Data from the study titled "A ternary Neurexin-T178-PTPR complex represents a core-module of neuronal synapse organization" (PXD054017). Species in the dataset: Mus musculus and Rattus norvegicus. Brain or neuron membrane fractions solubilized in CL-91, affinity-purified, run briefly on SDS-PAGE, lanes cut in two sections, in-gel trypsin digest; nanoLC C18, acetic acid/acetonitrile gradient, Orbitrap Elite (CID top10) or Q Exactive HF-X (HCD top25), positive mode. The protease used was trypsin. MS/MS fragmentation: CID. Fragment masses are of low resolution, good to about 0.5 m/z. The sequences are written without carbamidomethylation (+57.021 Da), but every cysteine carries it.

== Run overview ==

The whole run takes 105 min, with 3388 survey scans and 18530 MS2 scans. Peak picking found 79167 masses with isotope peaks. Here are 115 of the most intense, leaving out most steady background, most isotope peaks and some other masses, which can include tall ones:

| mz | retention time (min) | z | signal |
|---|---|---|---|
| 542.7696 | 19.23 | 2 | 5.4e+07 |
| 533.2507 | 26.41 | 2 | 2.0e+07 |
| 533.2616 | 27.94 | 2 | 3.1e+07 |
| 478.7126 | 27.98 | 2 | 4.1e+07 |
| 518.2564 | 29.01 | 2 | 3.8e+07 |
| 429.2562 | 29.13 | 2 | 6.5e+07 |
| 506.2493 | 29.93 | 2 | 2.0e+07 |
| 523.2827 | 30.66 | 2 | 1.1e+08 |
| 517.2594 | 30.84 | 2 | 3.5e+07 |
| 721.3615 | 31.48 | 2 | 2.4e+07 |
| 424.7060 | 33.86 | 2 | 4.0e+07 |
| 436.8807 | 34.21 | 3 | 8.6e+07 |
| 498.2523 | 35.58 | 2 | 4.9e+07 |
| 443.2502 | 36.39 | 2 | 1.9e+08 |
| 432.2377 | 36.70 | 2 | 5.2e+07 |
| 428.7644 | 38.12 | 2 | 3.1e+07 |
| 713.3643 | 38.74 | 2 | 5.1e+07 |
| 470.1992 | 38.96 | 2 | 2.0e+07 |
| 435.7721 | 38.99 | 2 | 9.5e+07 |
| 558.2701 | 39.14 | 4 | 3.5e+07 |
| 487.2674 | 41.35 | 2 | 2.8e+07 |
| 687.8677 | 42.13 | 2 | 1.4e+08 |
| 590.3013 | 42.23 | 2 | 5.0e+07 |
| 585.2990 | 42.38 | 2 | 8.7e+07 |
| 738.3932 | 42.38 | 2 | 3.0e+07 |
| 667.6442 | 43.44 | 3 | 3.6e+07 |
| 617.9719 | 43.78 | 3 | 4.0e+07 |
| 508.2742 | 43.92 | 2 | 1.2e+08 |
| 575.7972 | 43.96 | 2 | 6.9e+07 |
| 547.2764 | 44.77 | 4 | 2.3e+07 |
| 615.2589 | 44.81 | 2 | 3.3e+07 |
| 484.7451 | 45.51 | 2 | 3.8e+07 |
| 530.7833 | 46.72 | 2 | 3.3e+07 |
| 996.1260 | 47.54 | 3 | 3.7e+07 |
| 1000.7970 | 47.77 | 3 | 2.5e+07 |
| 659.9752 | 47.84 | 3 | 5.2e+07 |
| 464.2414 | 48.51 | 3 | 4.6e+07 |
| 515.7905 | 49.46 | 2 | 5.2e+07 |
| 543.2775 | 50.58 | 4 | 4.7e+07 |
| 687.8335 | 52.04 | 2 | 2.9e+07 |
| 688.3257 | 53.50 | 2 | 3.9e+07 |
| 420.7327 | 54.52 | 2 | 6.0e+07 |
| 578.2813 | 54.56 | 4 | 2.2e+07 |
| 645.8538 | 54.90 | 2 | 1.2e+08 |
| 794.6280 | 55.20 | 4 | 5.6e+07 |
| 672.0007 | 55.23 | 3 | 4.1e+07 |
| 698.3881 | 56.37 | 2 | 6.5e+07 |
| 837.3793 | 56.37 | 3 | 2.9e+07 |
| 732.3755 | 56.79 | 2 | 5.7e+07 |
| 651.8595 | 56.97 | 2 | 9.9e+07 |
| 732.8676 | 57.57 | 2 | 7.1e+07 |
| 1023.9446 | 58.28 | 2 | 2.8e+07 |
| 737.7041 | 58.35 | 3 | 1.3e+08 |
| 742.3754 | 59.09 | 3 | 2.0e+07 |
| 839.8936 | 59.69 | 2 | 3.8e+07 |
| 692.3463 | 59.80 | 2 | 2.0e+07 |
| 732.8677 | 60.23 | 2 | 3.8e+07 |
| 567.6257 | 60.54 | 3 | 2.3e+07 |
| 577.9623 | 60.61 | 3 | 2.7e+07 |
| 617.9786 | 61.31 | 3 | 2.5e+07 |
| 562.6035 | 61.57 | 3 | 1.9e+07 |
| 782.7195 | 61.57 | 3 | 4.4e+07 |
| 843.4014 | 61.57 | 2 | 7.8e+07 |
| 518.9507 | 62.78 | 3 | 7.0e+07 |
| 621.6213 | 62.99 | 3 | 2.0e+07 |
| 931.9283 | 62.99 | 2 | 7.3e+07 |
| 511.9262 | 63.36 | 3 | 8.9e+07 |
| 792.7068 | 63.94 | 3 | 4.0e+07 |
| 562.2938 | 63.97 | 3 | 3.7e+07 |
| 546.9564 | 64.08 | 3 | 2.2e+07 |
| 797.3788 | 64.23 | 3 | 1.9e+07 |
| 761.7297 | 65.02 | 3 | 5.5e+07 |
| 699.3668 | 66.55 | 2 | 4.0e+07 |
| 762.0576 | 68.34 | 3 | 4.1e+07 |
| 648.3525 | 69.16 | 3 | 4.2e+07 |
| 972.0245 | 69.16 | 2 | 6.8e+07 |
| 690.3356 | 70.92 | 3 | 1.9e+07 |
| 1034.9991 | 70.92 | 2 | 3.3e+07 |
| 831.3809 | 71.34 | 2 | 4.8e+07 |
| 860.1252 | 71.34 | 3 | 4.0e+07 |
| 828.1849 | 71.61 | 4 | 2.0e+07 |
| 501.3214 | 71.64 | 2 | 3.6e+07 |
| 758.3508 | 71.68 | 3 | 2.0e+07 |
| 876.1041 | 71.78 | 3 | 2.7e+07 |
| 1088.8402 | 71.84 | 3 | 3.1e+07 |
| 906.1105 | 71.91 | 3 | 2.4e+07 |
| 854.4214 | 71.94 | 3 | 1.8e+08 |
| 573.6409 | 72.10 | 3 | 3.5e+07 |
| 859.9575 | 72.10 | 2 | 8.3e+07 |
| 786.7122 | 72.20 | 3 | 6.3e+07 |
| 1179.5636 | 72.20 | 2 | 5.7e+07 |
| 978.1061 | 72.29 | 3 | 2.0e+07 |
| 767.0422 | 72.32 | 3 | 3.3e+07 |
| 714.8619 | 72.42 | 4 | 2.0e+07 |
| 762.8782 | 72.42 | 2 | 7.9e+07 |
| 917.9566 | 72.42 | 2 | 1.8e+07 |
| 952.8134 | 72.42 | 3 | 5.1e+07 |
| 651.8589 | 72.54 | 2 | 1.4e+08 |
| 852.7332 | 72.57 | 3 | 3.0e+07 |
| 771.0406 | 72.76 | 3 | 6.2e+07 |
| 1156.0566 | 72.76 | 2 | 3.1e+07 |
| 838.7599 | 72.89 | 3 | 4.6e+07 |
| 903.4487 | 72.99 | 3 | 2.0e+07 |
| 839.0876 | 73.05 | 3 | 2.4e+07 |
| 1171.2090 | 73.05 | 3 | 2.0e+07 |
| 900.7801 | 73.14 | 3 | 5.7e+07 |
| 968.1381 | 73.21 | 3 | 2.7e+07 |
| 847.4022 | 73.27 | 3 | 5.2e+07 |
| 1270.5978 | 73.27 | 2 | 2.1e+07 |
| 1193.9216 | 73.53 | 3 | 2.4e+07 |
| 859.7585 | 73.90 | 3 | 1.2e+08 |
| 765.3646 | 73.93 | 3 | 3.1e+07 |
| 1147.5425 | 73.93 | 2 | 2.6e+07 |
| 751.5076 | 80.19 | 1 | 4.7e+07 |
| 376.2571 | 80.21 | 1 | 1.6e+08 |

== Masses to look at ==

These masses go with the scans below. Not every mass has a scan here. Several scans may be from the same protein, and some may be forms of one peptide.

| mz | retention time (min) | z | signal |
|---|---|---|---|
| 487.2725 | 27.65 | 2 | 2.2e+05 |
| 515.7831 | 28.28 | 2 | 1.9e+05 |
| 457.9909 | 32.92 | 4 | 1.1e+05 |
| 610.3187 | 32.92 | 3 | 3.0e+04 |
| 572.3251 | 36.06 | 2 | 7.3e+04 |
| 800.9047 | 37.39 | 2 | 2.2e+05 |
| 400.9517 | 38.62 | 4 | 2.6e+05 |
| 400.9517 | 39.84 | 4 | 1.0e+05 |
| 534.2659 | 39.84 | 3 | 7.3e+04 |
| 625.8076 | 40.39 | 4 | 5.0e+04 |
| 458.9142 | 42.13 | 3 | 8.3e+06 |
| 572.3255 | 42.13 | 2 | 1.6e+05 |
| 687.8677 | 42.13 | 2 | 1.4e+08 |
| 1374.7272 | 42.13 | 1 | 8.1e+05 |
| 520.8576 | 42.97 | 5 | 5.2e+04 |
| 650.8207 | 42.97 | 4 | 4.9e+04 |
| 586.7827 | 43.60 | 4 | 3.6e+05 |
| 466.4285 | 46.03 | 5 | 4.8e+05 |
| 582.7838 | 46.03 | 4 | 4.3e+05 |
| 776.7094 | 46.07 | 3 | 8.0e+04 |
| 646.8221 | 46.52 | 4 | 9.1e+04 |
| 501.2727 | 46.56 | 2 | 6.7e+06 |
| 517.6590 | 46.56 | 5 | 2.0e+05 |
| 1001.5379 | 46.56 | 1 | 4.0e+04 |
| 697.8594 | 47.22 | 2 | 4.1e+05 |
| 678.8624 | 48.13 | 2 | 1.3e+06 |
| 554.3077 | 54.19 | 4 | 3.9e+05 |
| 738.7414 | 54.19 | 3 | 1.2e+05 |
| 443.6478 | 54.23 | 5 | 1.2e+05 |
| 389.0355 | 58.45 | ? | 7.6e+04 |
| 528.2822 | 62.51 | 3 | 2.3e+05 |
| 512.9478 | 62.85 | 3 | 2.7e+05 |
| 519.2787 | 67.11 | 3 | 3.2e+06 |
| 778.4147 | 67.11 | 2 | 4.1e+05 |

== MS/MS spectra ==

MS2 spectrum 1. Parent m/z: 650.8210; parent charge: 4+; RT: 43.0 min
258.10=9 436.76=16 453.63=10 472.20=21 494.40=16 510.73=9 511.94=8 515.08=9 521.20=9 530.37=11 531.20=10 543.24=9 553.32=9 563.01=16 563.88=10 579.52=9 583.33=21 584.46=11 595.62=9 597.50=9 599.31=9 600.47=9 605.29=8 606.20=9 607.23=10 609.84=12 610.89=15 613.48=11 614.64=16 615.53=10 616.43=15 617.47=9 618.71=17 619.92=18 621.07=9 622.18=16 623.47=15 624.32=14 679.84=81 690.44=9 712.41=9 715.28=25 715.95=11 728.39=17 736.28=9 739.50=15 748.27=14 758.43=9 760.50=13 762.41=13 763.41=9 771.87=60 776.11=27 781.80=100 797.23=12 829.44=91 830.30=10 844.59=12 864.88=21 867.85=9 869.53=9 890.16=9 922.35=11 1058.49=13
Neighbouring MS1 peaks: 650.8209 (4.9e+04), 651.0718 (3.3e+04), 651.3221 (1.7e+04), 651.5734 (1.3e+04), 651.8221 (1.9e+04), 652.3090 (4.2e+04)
Candidate: T[Formyl]KCLLNNADLAPHHPKDPVEM[Oxidation]R
Assignment confidence: 40%
Other candidates: [Formyl]-TKCLLNNADLAPHHPKDPVEM[Oxidation]R - 25%; TK[Formyl]CLLNNADLAPHHPKDPVEM[Oxidation]R - 15%
Source protein: Receptor-type tyrosine-protein phosphatase S (Ptprs, B0V2N1, Mus musculus)
Ion assignments for the leading candidate: {"781.80": "y20^3", "829.44": "y14^2", "679.84": "y11^2", "771.87": "y13^2", "715.28": "y12^2", "864.88": "y15^2", "472.20": "b8^2", "1058.49": "b9", "762.41": "y6", "758.43": "b6", "258.10": "b2"}

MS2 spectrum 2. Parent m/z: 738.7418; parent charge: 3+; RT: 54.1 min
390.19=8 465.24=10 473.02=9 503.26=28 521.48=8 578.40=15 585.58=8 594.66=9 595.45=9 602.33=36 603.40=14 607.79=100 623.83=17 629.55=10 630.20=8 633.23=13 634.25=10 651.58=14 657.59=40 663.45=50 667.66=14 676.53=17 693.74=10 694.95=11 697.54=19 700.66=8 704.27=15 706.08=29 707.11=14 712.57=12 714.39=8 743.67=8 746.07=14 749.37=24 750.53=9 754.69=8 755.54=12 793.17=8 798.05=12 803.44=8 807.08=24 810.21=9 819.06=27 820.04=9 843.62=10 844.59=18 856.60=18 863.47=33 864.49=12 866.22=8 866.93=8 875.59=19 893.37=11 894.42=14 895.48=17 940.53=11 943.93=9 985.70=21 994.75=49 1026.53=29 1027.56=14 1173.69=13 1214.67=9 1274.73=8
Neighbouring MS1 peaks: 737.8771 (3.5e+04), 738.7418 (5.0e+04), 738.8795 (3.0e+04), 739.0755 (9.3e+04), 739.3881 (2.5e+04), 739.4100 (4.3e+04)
Candidate: LITHLKPHTFYNFVLTNR
Assignment confidence: 99%
Source protein: Receptor-type tyrosine-protein phosphatase S (Ptprs, B0V2N1, Mus musculus)
Ion assignments: {"663.45": "y16^3", "994.75": "y16^2", "602.33": "y5", "863.47": "y7", "1026.53": "y8", "503.26": "y4", "819.06": "y13^2", "807.08": "b13^2", "749.37": "y6", "875.59": "y14^2", "856.60": "b14^2", "676.53": "b11^2", "578.40": "b5 or y9-18^2", "1027.56": "y8+i", "603.40": "y5+i", "1173.69": "y9", "864.49": "y7+i", "798.05": "b13-18^2", "940.53": "b8", "465.24": "b4", "943.93": "y15^2", "750.53": "y6+i", "1274.73": "y10", "521.48": "b9^2", "803.44": "b7", "390.19": "y3"}

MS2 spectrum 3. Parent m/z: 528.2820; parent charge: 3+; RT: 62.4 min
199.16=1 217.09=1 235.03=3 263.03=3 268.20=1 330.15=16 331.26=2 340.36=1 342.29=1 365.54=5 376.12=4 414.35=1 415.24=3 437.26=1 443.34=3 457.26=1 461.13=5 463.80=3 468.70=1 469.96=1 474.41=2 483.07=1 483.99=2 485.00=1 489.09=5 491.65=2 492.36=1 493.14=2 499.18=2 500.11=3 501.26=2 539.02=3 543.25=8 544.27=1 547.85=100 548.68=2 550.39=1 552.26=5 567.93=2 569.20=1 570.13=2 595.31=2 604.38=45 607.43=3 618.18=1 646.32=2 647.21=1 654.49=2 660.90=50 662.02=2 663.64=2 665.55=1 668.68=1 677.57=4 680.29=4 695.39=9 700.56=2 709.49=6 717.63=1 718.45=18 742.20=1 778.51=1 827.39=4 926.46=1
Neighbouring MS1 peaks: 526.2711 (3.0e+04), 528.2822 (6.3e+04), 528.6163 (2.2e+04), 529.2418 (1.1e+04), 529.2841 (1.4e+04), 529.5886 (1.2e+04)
Candidate: FS[Formyl]ILPAVFHPGNQK
Assignment confidence: 70%
Other candidates: [Formyl]-FSILPAVFHPGNQK - 20%
Source protein: Receptor-type tyrosine-protein phosphatase S (Ptprs, B0V2N1, Mus musculus)
Ion assignments for the leading candidate: {"547.85": "y10^2", "660.90": "y12^2", "604.38": "y11^2", "718.45": "y13^2", "543.25": "y5", "489.09": "b4", "376.12": "b3", "827.39": "y7", "680.29": "y6", "263.03": "b2", "463.80": "y8^2", "235.03": "a2", "443.34": "b8-18^2", "499.18": "y9^2", "544.27": "y5+i"}

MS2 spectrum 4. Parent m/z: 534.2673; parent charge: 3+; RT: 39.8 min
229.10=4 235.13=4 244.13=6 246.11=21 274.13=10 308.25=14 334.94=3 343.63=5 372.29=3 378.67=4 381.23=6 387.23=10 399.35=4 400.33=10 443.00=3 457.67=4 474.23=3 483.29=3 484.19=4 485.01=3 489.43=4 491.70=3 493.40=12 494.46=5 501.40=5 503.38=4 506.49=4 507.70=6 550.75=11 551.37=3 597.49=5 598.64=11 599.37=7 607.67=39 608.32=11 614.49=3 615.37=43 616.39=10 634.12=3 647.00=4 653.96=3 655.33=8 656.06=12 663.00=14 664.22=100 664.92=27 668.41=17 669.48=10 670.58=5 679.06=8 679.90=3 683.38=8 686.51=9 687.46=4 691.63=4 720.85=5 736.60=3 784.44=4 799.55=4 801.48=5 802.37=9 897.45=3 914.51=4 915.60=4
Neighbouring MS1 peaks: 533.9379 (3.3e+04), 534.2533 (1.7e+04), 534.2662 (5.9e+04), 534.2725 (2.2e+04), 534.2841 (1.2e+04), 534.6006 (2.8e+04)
Candidate: CLLNN[Deamidated]ADLAPHHPK
Assignment confidence: 95%
Source protein: Receptor-type tyrosine-protein phosphatase S (Ptprs, B0V2N1, Mus musculus)
Ion assignments: {"664.22": "y12^2", "615.37": "y5", "607.67": "y11^2", "246.11": "a2", "668.41": "y6-18", "308.25": "y5^2", "493.40": "y9^2", "550.75": "y10^2", "387.23": "b3", "400.33": "y7^2", "669.48": "y6-18+i", "274.13": "b2", "686.51": "y6", "802.37": "b7", "381.23": "y3", "244.13": "y2", "914.51": "y8", "799.55": "y7", "483.29": "b4-18"}

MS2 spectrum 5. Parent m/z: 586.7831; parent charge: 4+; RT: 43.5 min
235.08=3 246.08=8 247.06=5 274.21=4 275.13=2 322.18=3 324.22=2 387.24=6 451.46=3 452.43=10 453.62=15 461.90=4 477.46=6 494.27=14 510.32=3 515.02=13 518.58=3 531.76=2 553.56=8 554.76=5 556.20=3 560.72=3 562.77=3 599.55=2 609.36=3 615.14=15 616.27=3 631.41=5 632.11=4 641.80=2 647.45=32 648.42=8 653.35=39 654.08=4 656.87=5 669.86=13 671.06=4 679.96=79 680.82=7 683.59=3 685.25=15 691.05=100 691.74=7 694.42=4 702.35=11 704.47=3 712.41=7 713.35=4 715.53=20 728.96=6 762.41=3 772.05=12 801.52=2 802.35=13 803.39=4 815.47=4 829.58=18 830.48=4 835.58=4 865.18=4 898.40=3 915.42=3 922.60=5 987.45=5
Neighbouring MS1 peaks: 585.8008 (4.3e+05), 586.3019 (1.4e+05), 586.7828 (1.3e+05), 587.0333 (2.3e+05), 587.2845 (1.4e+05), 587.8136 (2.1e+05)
Compared with scan 4, this peptide measures about 743.32 Da heavier. Recurring here: scan 4's b2, b3 and b7. Shifted by that mass, divided by the ion's charge: that scan's y2 to 987.45 (y8 here), y5^2 to 679.96 (y11^2 here), y7^2 to 772.05 (y13^2 here), y9^2 to 865.18 (y15^2 here), y10^2 to 922.60 (y16^2 here).
Candidate: CLLNN[Deamidated]ADLAPHHPKDPVEM[Oxidation]R
Assignment confidence: 80%
Other candidates: CLLN[Deamidated]NADLAPHHPKDPVEM[Oxidation]R - 20%
Source protein: Receptor-type tyrosine-protein phosphatase S (Ptprs, B0V2N1, Mus musculus)
Ion assignments for the leading candidate: {"691.05": "y18^3", "679.96": "y11^2", "653.35": "y17^3", "647.45": "y5", "715.53": "y12^2", "829.58": "y14^2", "685.25": "y18-18^3", "453.62": "b12^3 or y11^3", "802.35": "b7", "515.02": "y13^3", "772.05": "y13^2", "246.08": "a2", "648.42": "y5+i", "387.24": "b3", "631.41": "y10^2", "922.60": "y16^2", "987.45": "y8", "865.18": "y15^2", "274.21": "b2", "803.39": "b7+i", "915.42": "b8", "322.18": "y2", "762.41": "y6"}

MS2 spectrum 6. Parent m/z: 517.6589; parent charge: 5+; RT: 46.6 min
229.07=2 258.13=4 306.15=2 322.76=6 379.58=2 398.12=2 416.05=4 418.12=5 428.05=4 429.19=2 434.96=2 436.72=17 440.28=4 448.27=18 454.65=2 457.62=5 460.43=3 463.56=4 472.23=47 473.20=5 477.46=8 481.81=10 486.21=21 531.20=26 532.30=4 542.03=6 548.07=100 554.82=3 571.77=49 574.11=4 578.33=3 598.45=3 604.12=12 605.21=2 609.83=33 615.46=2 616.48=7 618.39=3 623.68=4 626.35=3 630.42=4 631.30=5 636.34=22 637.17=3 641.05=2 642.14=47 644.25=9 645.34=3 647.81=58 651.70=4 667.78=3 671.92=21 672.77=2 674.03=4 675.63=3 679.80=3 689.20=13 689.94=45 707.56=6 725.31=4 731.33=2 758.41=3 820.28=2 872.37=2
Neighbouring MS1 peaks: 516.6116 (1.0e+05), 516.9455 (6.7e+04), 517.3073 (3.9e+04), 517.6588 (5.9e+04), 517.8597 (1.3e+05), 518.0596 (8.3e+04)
Candidate: [Formyl]-TKCLLNNADLAPHHPKDPVEMR
Assignment confidence: 70%
Other candidates: TK[Formyl]CLLNNADLAPHHPKDPVEMR - 10%; T[Formyl]KCLLNNADLAPHHPKDPVEMR - 10%
Source protein: Receptor-type tyrosine-protein phosphatase S (Ptprs, B0V2N1, Mus musculus)
Ion assignments for the leading candidate: {"548.07": "y14^3", "647.81": "y17^3", "571.77": "y15^3", "472.23": "b8^2 or y12^3", "609.83": "y16^3", "531.20": "b4", "671.92": "y11^2", "486.21": "y8^2", "448.27": "y11^3", "436.72": "b7^2", "644.25": "b5", "631.30": "y5", "532.30": "b4+i", "258.13": "b2", "645.34": "b5+i", "758.41": "b6", "872.37": "b7", "306.15": "y2"}

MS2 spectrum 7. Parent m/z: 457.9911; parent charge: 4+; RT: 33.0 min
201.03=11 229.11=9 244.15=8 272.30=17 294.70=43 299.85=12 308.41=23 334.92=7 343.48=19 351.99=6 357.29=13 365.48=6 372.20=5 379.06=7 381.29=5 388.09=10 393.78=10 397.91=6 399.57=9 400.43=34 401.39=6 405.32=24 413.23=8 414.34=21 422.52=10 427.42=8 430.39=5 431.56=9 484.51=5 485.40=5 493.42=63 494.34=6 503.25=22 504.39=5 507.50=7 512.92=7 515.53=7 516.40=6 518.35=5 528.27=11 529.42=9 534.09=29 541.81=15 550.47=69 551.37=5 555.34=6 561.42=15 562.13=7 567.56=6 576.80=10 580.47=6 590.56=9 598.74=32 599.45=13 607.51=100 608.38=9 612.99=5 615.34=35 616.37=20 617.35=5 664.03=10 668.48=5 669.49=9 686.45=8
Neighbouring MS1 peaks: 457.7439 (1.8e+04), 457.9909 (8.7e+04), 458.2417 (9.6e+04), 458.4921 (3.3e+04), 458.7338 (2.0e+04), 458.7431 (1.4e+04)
Compared with scan 4, the neutral mass is about 228.16 Da heavier. Shared peaks include that scan's y3, y5, y6, y7^2, y9^2, y10^2, y11^2 and y12^2.
Candidate: TKCLLNNADLAPHHPK
Assignment confidence: 99%
Source protein: Receptor-type tyrosine-protein phosphatase S (Ptprs, B0V2N1, Mus musculus)
Ion assignments: {"607.51": "y11^2", "550.47": "y10^2", "493.42": "y9^2", "615.34": "y5", "400.43": "y7^2", "503.25": "b4", "664.03": "y12^2", "244.15": "y2", "686.45": "y6", "372.20": "b3-18", "381.29": "y3", "518.35": "y4", "504.39": "b4+i"}

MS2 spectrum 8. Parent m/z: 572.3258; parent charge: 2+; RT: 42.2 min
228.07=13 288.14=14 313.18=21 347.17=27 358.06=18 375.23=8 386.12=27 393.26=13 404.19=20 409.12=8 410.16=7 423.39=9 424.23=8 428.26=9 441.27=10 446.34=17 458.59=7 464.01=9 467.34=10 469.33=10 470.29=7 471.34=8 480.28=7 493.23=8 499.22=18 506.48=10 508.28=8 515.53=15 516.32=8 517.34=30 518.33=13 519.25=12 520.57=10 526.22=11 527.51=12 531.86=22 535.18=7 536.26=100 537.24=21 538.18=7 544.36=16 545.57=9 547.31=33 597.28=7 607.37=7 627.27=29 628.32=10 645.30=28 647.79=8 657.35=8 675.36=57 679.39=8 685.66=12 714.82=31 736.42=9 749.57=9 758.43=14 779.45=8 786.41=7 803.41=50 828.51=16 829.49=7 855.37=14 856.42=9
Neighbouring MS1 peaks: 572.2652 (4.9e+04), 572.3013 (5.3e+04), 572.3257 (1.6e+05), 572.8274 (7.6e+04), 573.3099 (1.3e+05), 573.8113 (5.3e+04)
Candidate: LGGLQQTVTAR
Assignment confidence: 99%
Source protein: Receptor-type tyrosine-protein phosphatase S (Ptprs, B0V2N1, Mus musculus)
Ion assignments: {"675.36": "y6", "803.41": "y7", "547.31": "y5", "347.17": "y3", "313.18": "a4", "446.34": "y4", "228.07": "b3", "469.33": "b5", "428.26": "y4-18", "779.45": "b8-18", "657.35": "y6-18", "786.41": "y7-17", "597.28": "b6"}

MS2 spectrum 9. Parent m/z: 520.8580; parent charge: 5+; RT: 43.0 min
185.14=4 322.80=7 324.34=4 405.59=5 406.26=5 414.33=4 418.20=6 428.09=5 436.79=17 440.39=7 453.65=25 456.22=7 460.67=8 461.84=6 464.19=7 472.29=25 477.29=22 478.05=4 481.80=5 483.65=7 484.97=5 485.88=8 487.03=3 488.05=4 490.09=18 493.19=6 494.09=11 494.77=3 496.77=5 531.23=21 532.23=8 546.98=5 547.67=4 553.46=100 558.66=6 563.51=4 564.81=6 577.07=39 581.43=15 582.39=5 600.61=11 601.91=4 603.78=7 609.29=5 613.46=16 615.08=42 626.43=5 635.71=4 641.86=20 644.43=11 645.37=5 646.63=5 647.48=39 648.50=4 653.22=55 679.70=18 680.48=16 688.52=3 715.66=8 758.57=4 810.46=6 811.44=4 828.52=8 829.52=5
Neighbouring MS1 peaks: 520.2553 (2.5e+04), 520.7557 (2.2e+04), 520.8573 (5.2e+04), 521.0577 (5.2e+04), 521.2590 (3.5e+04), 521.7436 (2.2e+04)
Candidate: [Formyl]-TKCLLNNADLAPHHPKDPVEM[Oxidation]R
Assignment confidence: 75%
Other candidates: T[Formyl]KCLLNNADLAPHHPKDPVEM[Oxidation]R - 10%; TK[Formyl]CLLNNADLAPHHPKDPVEM[Oxidation]R - 5%
Source protein: Receptor-type tyrosine-protein phosphatase S (Ptprs, B0V2N1, Mus musculus)
Ion assignments for the leading candidate: {"553.46": "y14^3", "653.22": "y17^3", "615.08": "y16^3", "577.07": "y15^3", "647.48": "y5", "472.29": "b8^2", "453.65": "y11^3", "531.23": "b4", "679.70": "y11^2", "436.79": "b7^2", "644.43": "b5", "532.23": "b4+i", "715.66": "y12^2", "418.20": "b3", "626.43": "b5-18", "645.37": "b5+i", "758.57": "b6", "648.50": "y5+i"}

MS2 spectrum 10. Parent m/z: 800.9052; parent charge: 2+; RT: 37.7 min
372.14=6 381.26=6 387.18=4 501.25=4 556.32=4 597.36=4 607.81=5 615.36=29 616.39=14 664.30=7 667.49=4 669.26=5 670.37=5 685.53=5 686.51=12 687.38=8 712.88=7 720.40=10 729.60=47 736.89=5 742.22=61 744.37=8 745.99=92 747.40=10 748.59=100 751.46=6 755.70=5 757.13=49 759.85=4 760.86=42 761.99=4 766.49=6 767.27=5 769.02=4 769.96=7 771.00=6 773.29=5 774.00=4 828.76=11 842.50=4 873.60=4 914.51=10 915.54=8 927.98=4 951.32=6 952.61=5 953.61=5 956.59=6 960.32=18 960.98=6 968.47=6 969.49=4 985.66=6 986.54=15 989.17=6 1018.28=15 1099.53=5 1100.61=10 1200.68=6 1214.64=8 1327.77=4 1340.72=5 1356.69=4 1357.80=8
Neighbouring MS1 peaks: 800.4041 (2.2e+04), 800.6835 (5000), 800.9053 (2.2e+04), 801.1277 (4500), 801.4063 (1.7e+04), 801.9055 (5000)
The same neutral mass as scan 4, in a different charge state, but 2 min earlier. The peaks in common include scan 4's b3, y3, y5, y6 and y8.
Candidate: CLLNN[Deamidated]ADLAPHHPK
Assignment confidence: 70%
Other candidates: CLLN[Deamidated]NADLAPHHPK - 20%
Source protein: Receptor-type tyrosine-protein phosphatase S (Ptprs, B0V2N1, Mus musculus)
Ion assignments for the leading candidate: {"615.36": "y5", "986.54": "b9", "686.51": "y6", "1100.61": "y10", "914.51": "y8", "1357.80": "b12", "687.38": "b6", "1214.64": "y11", "381.26": "y3", "985.66": "y9", "1340.72": "b12-17", "670.37": "b6-17", "1327.77": "y12", "387.18": "b3", "597.36": "y5-18"}

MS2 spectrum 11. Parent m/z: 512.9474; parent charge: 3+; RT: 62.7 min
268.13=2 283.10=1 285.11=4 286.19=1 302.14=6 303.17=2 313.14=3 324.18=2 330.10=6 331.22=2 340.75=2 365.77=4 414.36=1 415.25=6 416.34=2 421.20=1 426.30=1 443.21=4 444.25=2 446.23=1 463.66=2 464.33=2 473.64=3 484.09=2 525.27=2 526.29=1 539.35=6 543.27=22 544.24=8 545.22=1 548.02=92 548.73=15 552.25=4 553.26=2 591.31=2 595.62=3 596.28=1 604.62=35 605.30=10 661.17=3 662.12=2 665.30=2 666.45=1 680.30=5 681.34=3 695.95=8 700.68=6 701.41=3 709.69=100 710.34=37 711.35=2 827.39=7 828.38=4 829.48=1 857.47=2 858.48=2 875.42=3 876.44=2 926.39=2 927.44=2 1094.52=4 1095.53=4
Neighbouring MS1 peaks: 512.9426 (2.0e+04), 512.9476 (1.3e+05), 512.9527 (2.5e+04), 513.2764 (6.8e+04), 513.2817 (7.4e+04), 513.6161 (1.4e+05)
Candidate: FS[Dehydrated]ILPAVFHPGNQK
Assignment confidence: 85%
Source protein: Receptor-type tyrosine-protein phosphatase S (Ptprs, B0V2N1, Mus musculus)
Ion assignments: {"548.02": "y10^2", "710.34": "b7", "604.62": "y11^2", "543.27": "y5", "544.24": "y5+i", "695.95": "b13^2", "827.39": "y7", "330.10": "b3", "302.14": "a3", "415.25": "a4", "680.30": "y6", "828.38": "y7+i", "443.21": "b4", "1094.52": "y10", "681.34": "y6+i", "857.47": "b8", "340.75": "y6^2", "525.27": "y5-18", "926.39": "y8", "711.35": "b7+i"}

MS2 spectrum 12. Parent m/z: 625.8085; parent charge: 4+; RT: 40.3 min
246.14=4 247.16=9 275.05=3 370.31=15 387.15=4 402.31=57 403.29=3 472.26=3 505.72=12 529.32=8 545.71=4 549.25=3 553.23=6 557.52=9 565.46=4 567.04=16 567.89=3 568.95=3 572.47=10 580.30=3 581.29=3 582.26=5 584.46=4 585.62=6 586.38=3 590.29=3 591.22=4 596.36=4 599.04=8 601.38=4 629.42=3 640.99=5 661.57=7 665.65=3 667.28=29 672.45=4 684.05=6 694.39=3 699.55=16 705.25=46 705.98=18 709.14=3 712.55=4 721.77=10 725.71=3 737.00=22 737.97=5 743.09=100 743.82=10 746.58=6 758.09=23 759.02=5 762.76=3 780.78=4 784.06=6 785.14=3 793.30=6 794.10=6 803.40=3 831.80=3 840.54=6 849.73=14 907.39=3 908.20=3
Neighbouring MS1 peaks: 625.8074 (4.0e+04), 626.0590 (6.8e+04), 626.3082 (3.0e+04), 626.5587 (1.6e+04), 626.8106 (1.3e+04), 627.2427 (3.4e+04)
Candidate: CLLNN[Deamidated]ADLAPHHPKDPVEM[Oxidation]RR
Assignment confidence: 50%
Other candidates: CLLN[Deamidated]NADLAPHHPKDPVEM[Oxidation]RR - 40%
Source protein: Receptor-type tyrosine-protein phosphatase S (Ptprs, B0V2N1, Mus musculus)
Ion assignments for the leading candidate: {"743.09": "y19^3", "402.31": "y6^2", "705.25": "y18^3", "758.09": "y12^2", "567.04": "y14^3 or b15^3", "849.73": "b15^2 or y14^2", "505.72": "y12^3", "572.47": "y9^2", "529.32": "y13^3", "640.99": "y10^2", "246.14": "a2", "387.15": "b3", "803.40": "y6"}

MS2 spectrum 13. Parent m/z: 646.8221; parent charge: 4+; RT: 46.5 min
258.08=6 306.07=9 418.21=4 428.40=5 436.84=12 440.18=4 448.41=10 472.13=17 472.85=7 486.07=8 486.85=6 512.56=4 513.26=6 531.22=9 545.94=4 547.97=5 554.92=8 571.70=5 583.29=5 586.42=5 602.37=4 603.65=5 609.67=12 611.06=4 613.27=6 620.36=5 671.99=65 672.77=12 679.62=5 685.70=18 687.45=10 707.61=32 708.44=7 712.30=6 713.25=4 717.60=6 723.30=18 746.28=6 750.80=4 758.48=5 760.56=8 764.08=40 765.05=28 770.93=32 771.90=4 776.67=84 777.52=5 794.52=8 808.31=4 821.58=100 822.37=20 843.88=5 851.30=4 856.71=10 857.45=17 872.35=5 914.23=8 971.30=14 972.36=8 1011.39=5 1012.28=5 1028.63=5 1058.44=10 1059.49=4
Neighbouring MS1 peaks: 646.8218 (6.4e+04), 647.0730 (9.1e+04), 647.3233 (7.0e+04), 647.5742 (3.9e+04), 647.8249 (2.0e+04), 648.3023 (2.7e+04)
Candidate: T[Formyl]KCLLNNADLAPHHPKDPVEMR
Assignment confidence: 35%
Other candidates: [Formyl]-TKCLLNNADLAPHHPKDPVEMR - 35%; TK[Formyl]CLLNNADLAPHHPKDPVEMR - 20%
Source protein: Receptor-type tyrosine-protein phosphatase S (Ptprs, B0V2N1, Mus musculus)
Ion assignments for the leading candidate: {"821.58": "y14^2", "776.67": "y20^3", "671.99": "y11^2", "764.08": "y13^2", "707.61": "y12^2", "685.70": "y18^3", "723.30": "y19^3", "472.13": "b8^2 or y12^3", "971.30": "y8 or y17^2", "609.67": "y16^3", "436.84": "b7^2", "448.41": "y11^3", "856.71": "y15^2", "1058.44": "b9", "306.07": "y2", "531.22": "b4", "554.92": "y9^2", "258.08": "b2", "746.28": "y6", "513.26": "b4-18", "758.48": "b6", "872.35": "b7", "1059.49": "b9+i"}

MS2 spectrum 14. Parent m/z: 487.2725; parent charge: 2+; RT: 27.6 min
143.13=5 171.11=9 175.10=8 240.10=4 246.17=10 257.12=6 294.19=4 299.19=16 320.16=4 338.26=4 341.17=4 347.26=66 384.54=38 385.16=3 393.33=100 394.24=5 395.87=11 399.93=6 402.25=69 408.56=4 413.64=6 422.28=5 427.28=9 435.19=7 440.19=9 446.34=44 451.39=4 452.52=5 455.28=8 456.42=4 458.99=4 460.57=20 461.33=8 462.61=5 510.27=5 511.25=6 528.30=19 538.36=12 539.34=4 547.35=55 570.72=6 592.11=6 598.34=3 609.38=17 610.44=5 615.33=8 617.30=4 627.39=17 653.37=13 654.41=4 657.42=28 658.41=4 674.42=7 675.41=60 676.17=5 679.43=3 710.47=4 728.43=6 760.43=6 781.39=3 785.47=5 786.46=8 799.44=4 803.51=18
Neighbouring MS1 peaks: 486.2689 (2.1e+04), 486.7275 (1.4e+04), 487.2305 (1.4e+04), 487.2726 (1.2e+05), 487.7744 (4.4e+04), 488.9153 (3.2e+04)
Against scan 8, the neutral mass is about 170.11 Da lighter. The peaks in common include scan 8's y3, y4, y5, y6 and y7. Moved by the same mass: that scan's b5 to 299.19 (b3 here), b6 to 427.28 (b4 here).
Candidate: GLQQTVTAR
Assignment confidence: 99%
Source protein: Receptor-type tyrosine-protein phosphatase S (Ptprs, B0V2N1, Mus musculus)
Ion assignments: {"393.33": "y7-18^2", "402.25": "y7^2", "347.26": "y3", "675.41": "y6", "547.35": "y5", "446.34": "y4", "657.42": "y6-18", "528.30": "b5", "803.51": "y7", "609.38": "b6-18", "627.39": "b6", "299.19": "b3", "246.17": "y2", "171.11": "b2", "427.28": "b4", "175.10": "y1", "786.46": "y7-17", "728.43": "b7", "511.25": "b5-17", "510.27": "b5-18", "143.13": "a2", "785.47": "y7-18", "338.26": "y6^2", "799.44": "b8", "710.47": "b7-18", "781.39": "b8-18"}

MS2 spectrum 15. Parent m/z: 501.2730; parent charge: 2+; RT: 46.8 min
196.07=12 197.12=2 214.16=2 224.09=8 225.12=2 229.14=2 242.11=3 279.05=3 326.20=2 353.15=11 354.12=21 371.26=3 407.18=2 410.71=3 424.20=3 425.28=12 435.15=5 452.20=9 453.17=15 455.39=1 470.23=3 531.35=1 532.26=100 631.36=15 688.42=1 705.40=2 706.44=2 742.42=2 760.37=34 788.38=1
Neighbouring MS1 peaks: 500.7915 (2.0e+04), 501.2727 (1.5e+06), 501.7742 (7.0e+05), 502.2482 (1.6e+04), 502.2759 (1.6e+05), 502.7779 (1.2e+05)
Candidate: QLEVPRPY
Assignment confidence: 99%
Source protein: Receptor-type tyrosine-protein phosphatase S (Ptprs, B0V2N1, Mus musculus)
Ion assignments: {"532.26": "y4", "760.37": "y6", "354.12": "b3-17", "631.36": "y5", "453.17": "b4-17", "353.15": "b3-18", "452.20": "b4-18", "224.09": "b2-18", "435.15": "y3", "279.05": "y2", "410.71": "b7^2", "470.23": "b4", "242.11": "b2", "371.26": "b3", "742.42": "y6-18", "706.44": "b6-17", "705.40": "b6-18", "214.16": "a2"}

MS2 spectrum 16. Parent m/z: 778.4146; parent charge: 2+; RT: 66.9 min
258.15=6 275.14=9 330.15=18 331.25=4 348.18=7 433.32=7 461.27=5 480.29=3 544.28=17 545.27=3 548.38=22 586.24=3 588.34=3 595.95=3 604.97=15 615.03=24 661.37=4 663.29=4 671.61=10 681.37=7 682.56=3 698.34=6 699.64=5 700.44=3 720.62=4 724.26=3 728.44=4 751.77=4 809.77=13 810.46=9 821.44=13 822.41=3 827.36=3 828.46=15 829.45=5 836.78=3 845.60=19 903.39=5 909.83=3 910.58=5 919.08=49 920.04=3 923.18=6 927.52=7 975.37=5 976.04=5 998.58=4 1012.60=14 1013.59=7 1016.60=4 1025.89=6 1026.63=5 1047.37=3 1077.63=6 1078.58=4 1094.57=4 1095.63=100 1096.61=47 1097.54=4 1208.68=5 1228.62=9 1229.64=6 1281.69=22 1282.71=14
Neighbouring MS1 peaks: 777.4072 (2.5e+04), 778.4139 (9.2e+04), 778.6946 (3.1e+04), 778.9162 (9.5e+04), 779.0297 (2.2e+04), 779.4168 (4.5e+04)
Candidate: FSILPAVFHPGN[Deamidated]QK
Assignment confidence: 98%
Source protein: Receptor-type tyrosine-protein phosphatase S (Ptprs, B0V2N1, Mus musculus)
Ion assignments: {"1095.63": "y10", "1096.61": "y10+i", "548.38": "y10^2", "1281.69": "b12", "330.15": "b3-18", "544.28": "y5", "604.97": "y11^2", "828.46": "y7", "1282.71": "b12+i", "1012.60": "b9", "810.46": "y7-18", "275.14": "y2", "1013.59": "b9+i", "927.52": "y8", "681.37": "y6", "433.32": "a4", "348.18": "b3", "258.15": "y2-17", "1077.63": "y10-18", "829.45": "y7+i", "461.27": "b4", "1208.68": "y11", "663.29": "y6-18", "661.37": "y12^2", "998.58": "y9", "728.44": "b7", "682.56": "y6+i", "545.27": "y5+i"}

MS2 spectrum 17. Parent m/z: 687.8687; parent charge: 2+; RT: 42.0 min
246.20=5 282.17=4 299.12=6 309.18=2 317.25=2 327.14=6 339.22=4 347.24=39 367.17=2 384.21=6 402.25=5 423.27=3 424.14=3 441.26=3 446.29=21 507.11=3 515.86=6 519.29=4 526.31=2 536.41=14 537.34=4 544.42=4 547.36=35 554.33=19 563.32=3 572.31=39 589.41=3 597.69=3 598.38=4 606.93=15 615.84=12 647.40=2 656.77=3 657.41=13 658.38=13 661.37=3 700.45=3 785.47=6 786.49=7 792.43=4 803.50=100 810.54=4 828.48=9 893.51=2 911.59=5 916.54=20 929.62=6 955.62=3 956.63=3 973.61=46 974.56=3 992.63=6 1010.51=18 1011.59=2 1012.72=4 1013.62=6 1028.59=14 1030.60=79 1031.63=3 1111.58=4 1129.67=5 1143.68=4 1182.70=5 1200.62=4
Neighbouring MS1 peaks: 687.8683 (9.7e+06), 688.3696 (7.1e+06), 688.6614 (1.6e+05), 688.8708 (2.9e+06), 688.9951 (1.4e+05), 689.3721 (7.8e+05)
Compared with scan 8, this peptide measures about 231.09 Da heavier. The two peak together, so the shorter may have broken off the longer in the ion source. The peaks in common include scan 8's y3, y4, y5 and y7. Moved by the same mass: scan 8's b5 to 700.45 (b8 here), b6 to 828.48 (b9 here).
Candidate: GSSLGGLQQTVTAR
Assignment confidence: 99%
Source protein: Receptor-type tyrosine-protein phosphatase S (Ptprs, B0V2N1, Mus musculus)
Ion assignments: {"803.50": "y7", "1030.60": "y10", "973.61": "y9", "572.31": "b7", "347.24": "y3", "547.36": "y5", "446.29": "y4", "916.54": "y8", "554.33": "b7-18", "1010.51": "b11-18", "606.93": "y12-18^2", "1028.59": "b11", "657.41": "y6-18", "615.84": "y12^2", "828.48": "b9", "786.49": "y7-17", "785.47": "y7-18", "515.86": "y10^2", "327.14": "b4-18", "1013.62": "y10-17", "384.21": "b5-18", "929.62": "b10", "246.20": "y2", "911.59": "b10-18", "402.25": "b5", "1129.67": "b12", "1182.70": "b13-18", "810.54": "b9-18", "1111.58": "b12-18", "1143.68": "y11", "1200.62": "b13", "955.62": "y9-18", "441.26": "b6-18", "700.45": "b8", "974.56": "y9+i", "1031.63": "y10+i", "317.25": "a4"}

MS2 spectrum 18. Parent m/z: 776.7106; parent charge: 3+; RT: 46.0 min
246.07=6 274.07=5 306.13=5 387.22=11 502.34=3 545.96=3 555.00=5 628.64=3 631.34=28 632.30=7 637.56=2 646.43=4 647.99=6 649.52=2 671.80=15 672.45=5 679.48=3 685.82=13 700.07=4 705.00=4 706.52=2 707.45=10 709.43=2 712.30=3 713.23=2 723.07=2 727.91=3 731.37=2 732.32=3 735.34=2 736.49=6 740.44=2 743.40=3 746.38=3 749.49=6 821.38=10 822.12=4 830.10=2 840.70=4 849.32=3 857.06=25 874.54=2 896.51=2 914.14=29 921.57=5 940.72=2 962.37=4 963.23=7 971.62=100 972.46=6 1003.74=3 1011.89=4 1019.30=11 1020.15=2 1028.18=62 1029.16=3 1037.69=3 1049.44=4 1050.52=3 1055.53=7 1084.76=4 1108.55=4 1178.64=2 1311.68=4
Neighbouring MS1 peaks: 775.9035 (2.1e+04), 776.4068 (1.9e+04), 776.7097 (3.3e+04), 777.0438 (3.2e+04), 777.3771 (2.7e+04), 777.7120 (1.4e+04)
Relative to scan 4, the neutral mass is about 727.33 Da heavier. The peaks in common include scan 4's b2 and b3. Shifted by that mass, divided by the ion's charge: that scan's y3 to 1108.55 (y9 here), y5^2 to 671.80 (y11^2 here), y9^2 to 857.06 (y15^2 here), y10^2 to 914.14 (y16^2 here), y12^2 to 1028.18 (y18^2 here).
Candidate: CLLN[Deamidated]NADLAPHHPKDPVEMR
Assignment confidence: 85%
Other candidates: CLLNN[Deamidated]ADLAPHHPKDPVEMR - 15%
Source protein: Receptor-type tyrosine-protein phosphatase S (Ptprs, B0V2N1, Mus musculus)
Ion assignments for the leading candidate: {"971.62": "y17^2 or y8", "1028.18": "y18^2", "914.14": "y16^2", "631.34": "y5", "857.06": "y15^2", "671.80": "y11^2", "685.82": "y18^3", "1019.30": "y18-18^2", "387.22": "b3", "821.38": "y14^2", "707.45": "y12^2", "632.30": "y5+i", "246.07": "a2", "306.13": "y2", "274.07": "b2", "1084.76": "y19^2", "1108.55": "y9", "727.91": "b13^2", "746.38": "y6", "679.48": "b12^2", "502.34": "b4", "874.54": "y7"}

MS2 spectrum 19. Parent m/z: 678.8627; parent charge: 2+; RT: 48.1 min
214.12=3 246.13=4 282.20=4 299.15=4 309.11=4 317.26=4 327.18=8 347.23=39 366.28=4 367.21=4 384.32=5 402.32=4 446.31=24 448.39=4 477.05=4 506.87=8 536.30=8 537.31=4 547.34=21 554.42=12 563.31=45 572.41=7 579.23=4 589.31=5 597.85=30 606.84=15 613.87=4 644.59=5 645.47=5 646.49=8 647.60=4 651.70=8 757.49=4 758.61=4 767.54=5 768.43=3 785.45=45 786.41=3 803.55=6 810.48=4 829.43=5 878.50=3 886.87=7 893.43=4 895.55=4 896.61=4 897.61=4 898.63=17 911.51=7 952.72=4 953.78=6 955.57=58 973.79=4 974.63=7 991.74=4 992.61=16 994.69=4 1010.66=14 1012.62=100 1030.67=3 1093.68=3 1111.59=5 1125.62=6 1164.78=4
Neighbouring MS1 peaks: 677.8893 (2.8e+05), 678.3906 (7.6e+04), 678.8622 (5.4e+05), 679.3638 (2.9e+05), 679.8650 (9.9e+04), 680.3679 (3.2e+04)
Candidate: none found

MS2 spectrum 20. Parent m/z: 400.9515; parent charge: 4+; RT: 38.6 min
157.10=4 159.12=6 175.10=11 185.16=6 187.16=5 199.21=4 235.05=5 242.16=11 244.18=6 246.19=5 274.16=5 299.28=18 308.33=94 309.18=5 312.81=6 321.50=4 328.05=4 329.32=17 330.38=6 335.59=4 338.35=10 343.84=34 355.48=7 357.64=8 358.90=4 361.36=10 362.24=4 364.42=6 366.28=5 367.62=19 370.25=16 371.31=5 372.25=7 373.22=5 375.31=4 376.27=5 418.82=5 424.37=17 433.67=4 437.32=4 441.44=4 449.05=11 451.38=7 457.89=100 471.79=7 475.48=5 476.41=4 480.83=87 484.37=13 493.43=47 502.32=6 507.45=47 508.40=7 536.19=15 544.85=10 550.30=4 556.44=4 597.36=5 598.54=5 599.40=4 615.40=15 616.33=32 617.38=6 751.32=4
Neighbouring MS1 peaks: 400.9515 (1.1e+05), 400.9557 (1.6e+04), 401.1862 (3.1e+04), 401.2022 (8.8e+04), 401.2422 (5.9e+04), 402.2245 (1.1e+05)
The same neutral mass as scan 4, at another charge. A modification may sit on another residue here, which would move the fragments between the two sites. Shared peaks include scan 4's b2, y2, y5, y5^2, y9^2 and y10^2.
Candidate: CLLN[Deamidated]NADLAPHHPK
Assignment confidence: 80%
Other candidates: CLLNN[Deamidated]ADLAPHHPK - 15%
Source protein: Receptor-type tyrosine-protein phosphatase S (Ptprs, B0V2N1, Mus musculus)
Ion assignments for the leading candidate: {"457.89": "y8^2", "308.33": "y5^2", "493.43": "y9^2", "343.84": "y6^2", "616.33": "b5", "367.62": "y10^3", "329.32": "y9^3", "615.40": "y5", "484.37": "y9-18^2 or b4-18", "244.18": "y2", "617.38": "b5+i", "502.32": "b4", "274.16": "b2", "246.19": "a2", "550.30": "y10^2"}

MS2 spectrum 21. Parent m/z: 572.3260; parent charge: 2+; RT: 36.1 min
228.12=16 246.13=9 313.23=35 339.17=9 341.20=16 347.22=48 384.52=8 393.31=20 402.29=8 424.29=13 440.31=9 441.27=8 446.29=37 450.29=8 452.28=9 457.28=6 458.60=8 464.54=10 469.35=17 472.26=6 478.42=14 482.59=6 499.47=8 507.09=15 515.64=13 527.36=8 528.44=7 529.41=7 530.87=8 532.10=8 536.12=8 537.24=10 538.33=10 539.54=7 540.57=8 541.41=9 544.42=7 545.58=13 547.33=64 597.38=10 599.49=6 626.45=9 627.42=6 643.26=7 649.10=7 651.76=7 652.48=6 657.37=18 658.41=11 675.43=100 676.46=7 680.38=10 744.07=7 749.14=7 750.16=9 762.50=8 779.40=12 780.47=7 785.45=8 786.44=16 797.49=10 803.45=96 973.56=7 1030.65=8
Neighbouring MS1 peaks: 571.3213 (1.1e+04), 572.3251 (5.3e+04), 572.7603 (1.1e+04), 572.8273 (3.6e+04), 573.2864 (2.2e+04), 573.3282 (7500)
The same precursor as scan 8, but 6 min earlier. Shared peaks include that scan's b3, b5, b6, y3, y4, y5, y6 and y7.
Candidate: LGGLQQTVTAR
Assignment confidence: 99%
Source protein: Receptor-type tyrosine-protein phosphatase S (Ptprs, B0V2N1, Mus musculus)
Ion assignments: {"675.43": "y6", "803.45": "y7", "547.33": "y5", "347.22": "y3", "446.29": "y4", "313.23": "a4", "657.37": "y6-18", "469.35": "b5", "786.44": "y7-17", "341.20": "b4", "228.12": "b3", "478.42": "y9-18^2", "779.40": "b8-18", "597.38": "b6", "797.49": "b8", "680.38": "b7-18", "246.13": "y2", "452.28": "b5-17", "785.45": "y7-18", "1030.65": "y10", "402.29": "y7^2", "676.46": "y6+i", "973.56": "y9", "529.41": "y5-18"}

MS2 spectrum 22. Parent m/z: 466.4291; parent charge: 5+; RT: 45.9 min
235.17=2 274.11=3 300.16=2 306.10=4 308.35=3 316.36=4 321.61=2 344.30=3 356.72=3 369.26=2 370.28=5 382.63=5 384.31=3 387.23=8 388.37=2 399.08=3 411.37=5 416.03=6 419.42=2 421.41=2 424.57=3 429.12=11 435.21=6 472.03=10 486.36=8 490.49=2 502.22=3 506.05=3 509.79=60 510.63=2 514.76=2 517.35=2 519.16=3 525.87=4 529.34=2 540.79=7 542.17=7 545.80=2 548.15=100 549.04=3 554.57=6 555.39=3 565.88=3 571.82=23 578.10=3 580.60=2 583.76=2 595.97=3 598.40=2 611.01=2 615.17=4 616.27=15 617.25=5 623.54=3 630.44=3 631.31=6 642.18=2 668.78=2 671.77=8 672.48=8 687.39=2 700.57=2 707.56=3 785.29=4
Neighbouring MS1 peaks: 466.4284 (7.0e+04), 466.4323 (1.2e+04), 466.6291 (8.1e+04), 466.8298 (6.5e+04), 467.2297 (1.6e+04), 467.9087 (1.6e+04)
Same neutral mass as scan 18, at another charge and at about the same time. Recurring here: scan 18's b2, b3, b4, y2 and y5.
Candidate: CLLN[Deamidated]NADLAPHHPKDPVEMR
Assignment confidence: 70%
Other candidates: CLLNN[Deamidated]ADLAPHHPKDPVEMR - 30%
Source protein: Receptor-type tyrosine-protein phosphatase S (Ptprs, B0V2N1, Mus musculus)
Ion assignments for the leading candidate: {"548.15": "y14^3", "509.79": "y13^3", "571.82": "y15^3", "616.27": "b5", "472.03": "y12^3", "486.36": "y8^2", "387.23": "b3", "631.31": "y5", "435.21": "y3", "617.25": "b5+i", "785.29": "b7-17", "306.10": "y2", "502.22": "b4", "274.11": "b2", "687.39": "b6", "388.37": "b3+i"}

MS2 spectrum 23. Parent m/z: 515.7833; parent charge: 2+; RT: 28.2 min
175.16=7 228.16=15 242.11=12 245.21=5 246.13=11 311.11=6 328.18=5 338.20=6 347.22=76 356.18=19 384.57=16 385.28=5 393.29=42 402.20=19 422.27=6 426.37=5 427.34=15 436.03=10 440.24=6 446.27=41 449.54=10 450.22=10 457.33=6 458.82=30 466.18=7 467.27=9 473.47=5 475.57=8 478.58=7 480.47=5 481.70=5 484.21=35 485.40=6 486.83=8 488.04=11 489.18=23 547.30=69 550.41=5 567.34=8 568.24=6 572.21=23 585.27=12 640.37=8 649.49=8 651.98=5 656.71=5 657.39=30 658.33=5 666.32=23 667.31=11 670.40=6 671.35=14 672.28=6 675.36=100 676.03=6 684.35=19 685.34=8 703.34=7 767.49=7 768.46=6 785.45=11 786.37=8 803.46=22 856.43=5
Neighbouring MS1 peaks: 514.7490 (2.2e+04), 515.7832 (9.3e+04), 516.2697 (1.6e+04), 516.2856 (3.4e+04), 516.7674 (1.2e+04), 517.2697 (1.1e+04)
Compared with scan 14, the neutral mass is about 57.02 Da heavier. Shared peaks include scan 14's y1, y2, y3, y4, y5, y6, y7 and y7^2. Moved by the same mass: scan 14's b2 to 228.16 (b3 here), b3 to 356.18 (b4 here), b4 to 484.21 (b5 here), b5 to 585.27 (b6 here), b6 to 684.35 (b7 here).
Candidate: GGLQQTVTAR
Assignment confidence: 99%
Source protein: Receptor-type tyrosine-protein phosphatase S (Ptprs, B0V2N1, Mus musculus)
Ion assignments: {"675.36": "y6", "347.22": "y3", "547.30": "y5", "446.27": "y4", "484.21": "b5", "458.82": "y8^2", "657.39": "y6-18", "666.32": "b7-18", "803.46": "y7", "356.18": "b4", "684.35": "b7", "402.20": "y7^2", "228.16": "b3", "585.27": "b6", "246.13": "y2", "785.45": "b8", "467.27": "b5-17", "685.34": "b7+i", "567.34": "b6-18", "466.18": "b5-18", "175.16": "y1", "767.49": "b8-18", "485.40": "b5+i", "856.43": "b9", "328.18": "a4"}

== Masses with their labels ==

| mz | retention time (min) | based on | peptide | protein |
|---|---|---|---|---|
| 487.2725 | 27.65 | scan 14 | GLQQTVTAR | Ptprs |
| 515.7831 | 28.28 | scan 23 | GGLQQTVTAR | Ptprs |
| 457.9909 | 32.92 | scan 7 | TKCLLNNADLAPHHPK | Ptprs |
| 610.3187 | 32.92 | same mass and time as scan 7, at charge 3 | TKCLLNNADLAPHHPK | Ptprs |
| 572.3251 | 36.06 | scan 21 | LGGLQQTVTAR | Ptprs |
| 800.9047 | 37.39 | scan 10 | CLLNN[Deamidated]ADLAPHHPK (uncertain) | Ptprs |
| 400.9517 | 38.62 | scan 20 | CLLN[Deamidated]NADLAPHHPK (site uncertain) | Ptprs |
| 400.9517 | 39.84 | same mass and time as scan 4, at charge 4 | CLLNN[Deamidated]ADLAPHHPK | Ptprs |
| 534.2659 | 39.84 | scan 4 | CLLNN[Deamidated]ADLAPHHPK | Ptprs |
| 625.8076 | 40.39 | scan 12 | CLLNN[Deamidated]ADLAPHHPKDPVEM[Oxidation]RR (site uncertain) | Ptprs |
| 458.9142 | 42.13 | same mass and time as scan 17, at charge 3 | GSSLGGLQQTVTAR | Ptprs |
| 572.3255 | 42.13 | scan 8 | LGGLQQTVTAR | Ptprs |
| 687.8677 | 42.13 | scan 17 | GSSLGGLQQTVTAR | Ptprs |
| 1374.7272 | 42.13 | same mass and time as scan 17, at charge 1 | GSSLGGLQQTVTAR | Ptprs |
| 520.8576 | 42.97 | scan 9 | [Formyl]-TKCLLNNADLAPHHPKDPVEM[Oxidation]R (site uncertain) | Ptprs |
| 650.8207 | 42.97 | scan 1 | T[Formyl]KCLLNNADLAPHHPKDPVEM[Oxidation]R (site uncertain) | Ptprs |
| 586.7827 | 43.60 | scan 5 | CLLNN[Deamidated]ADLAPHHPKDPVEM[Oxidation]R (site uncertain) | Ptprs |
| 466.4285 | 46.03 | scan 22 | CLLN[Deamidated]NADLAPHHPKDPVEMR (site uncertain) | Ptprs |
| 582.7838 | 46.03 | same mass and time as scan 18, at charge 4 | CLLN[Deamidated]NADLAPHHPKDPVEMR (site uncertain) | Ptprs |
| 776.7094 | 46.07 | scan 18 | CLLN[Deamidated]NADLAPHHPKDPVEMR (site uncertain) | Ptprs |
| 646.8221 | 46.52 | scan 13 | T[Formyl]KCLLNNADLAPHHPKDPVEMR (site uncertain) | Ptprs |
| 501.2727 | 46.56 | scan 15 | QLEVPRPY | Ptprs |
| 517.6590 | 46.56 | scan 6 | [Formyl]-TKCLLNNADLAPHHPKDPVEMR (site uncertain) | Ptprs |
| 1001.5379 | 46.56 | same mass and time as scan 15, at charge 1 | QLEVPRPY | Ptprs |
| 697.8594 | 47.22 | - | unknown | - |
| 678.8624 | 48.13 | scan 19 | unknown | - |
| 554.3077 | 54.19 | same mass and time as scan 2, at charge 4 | LITHLKPHTFYNFVLTNR | Ptprs |
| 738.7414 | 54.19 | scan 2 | LITHLKPHTFYNFVLTNR | Ptprs |
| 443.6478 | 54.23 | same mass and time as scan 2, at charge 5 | LITHLKPHTFYNFVLTNR | Ptprs |
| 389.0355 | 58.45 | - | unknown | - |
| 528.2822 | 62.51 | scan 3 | FS[Formyl]ILPAVFHPGNQK (site uncertain) | Ptprs |
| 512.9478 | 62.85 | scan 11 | FS[Dehydrated]ILPAVFHPGNQK | Ptprs |
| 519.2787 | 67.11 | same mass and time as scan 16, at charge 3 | FSILPAVFHPGN[Deamidated]QK | Ptprs |
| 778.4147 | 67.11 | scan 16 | FSILPAVFHPGN[Deamidated]QK | Ptprs |

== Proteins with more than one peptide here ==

- Scans 1, 2, 3, 4, 5, 6, 7, 8, 9, 10, 11, 12, 13, 14, 15, 16, 17, 18, 20, 21, 22 and 23: 12 peptides of Receptor-type tyrosine-protein phosphatase S (Ptprs, B0V2N1, Mus musculus). These scans cover residues 1060-1091, 1176-1183, 1188-1201 and 1296-1318 of its 1907 residues.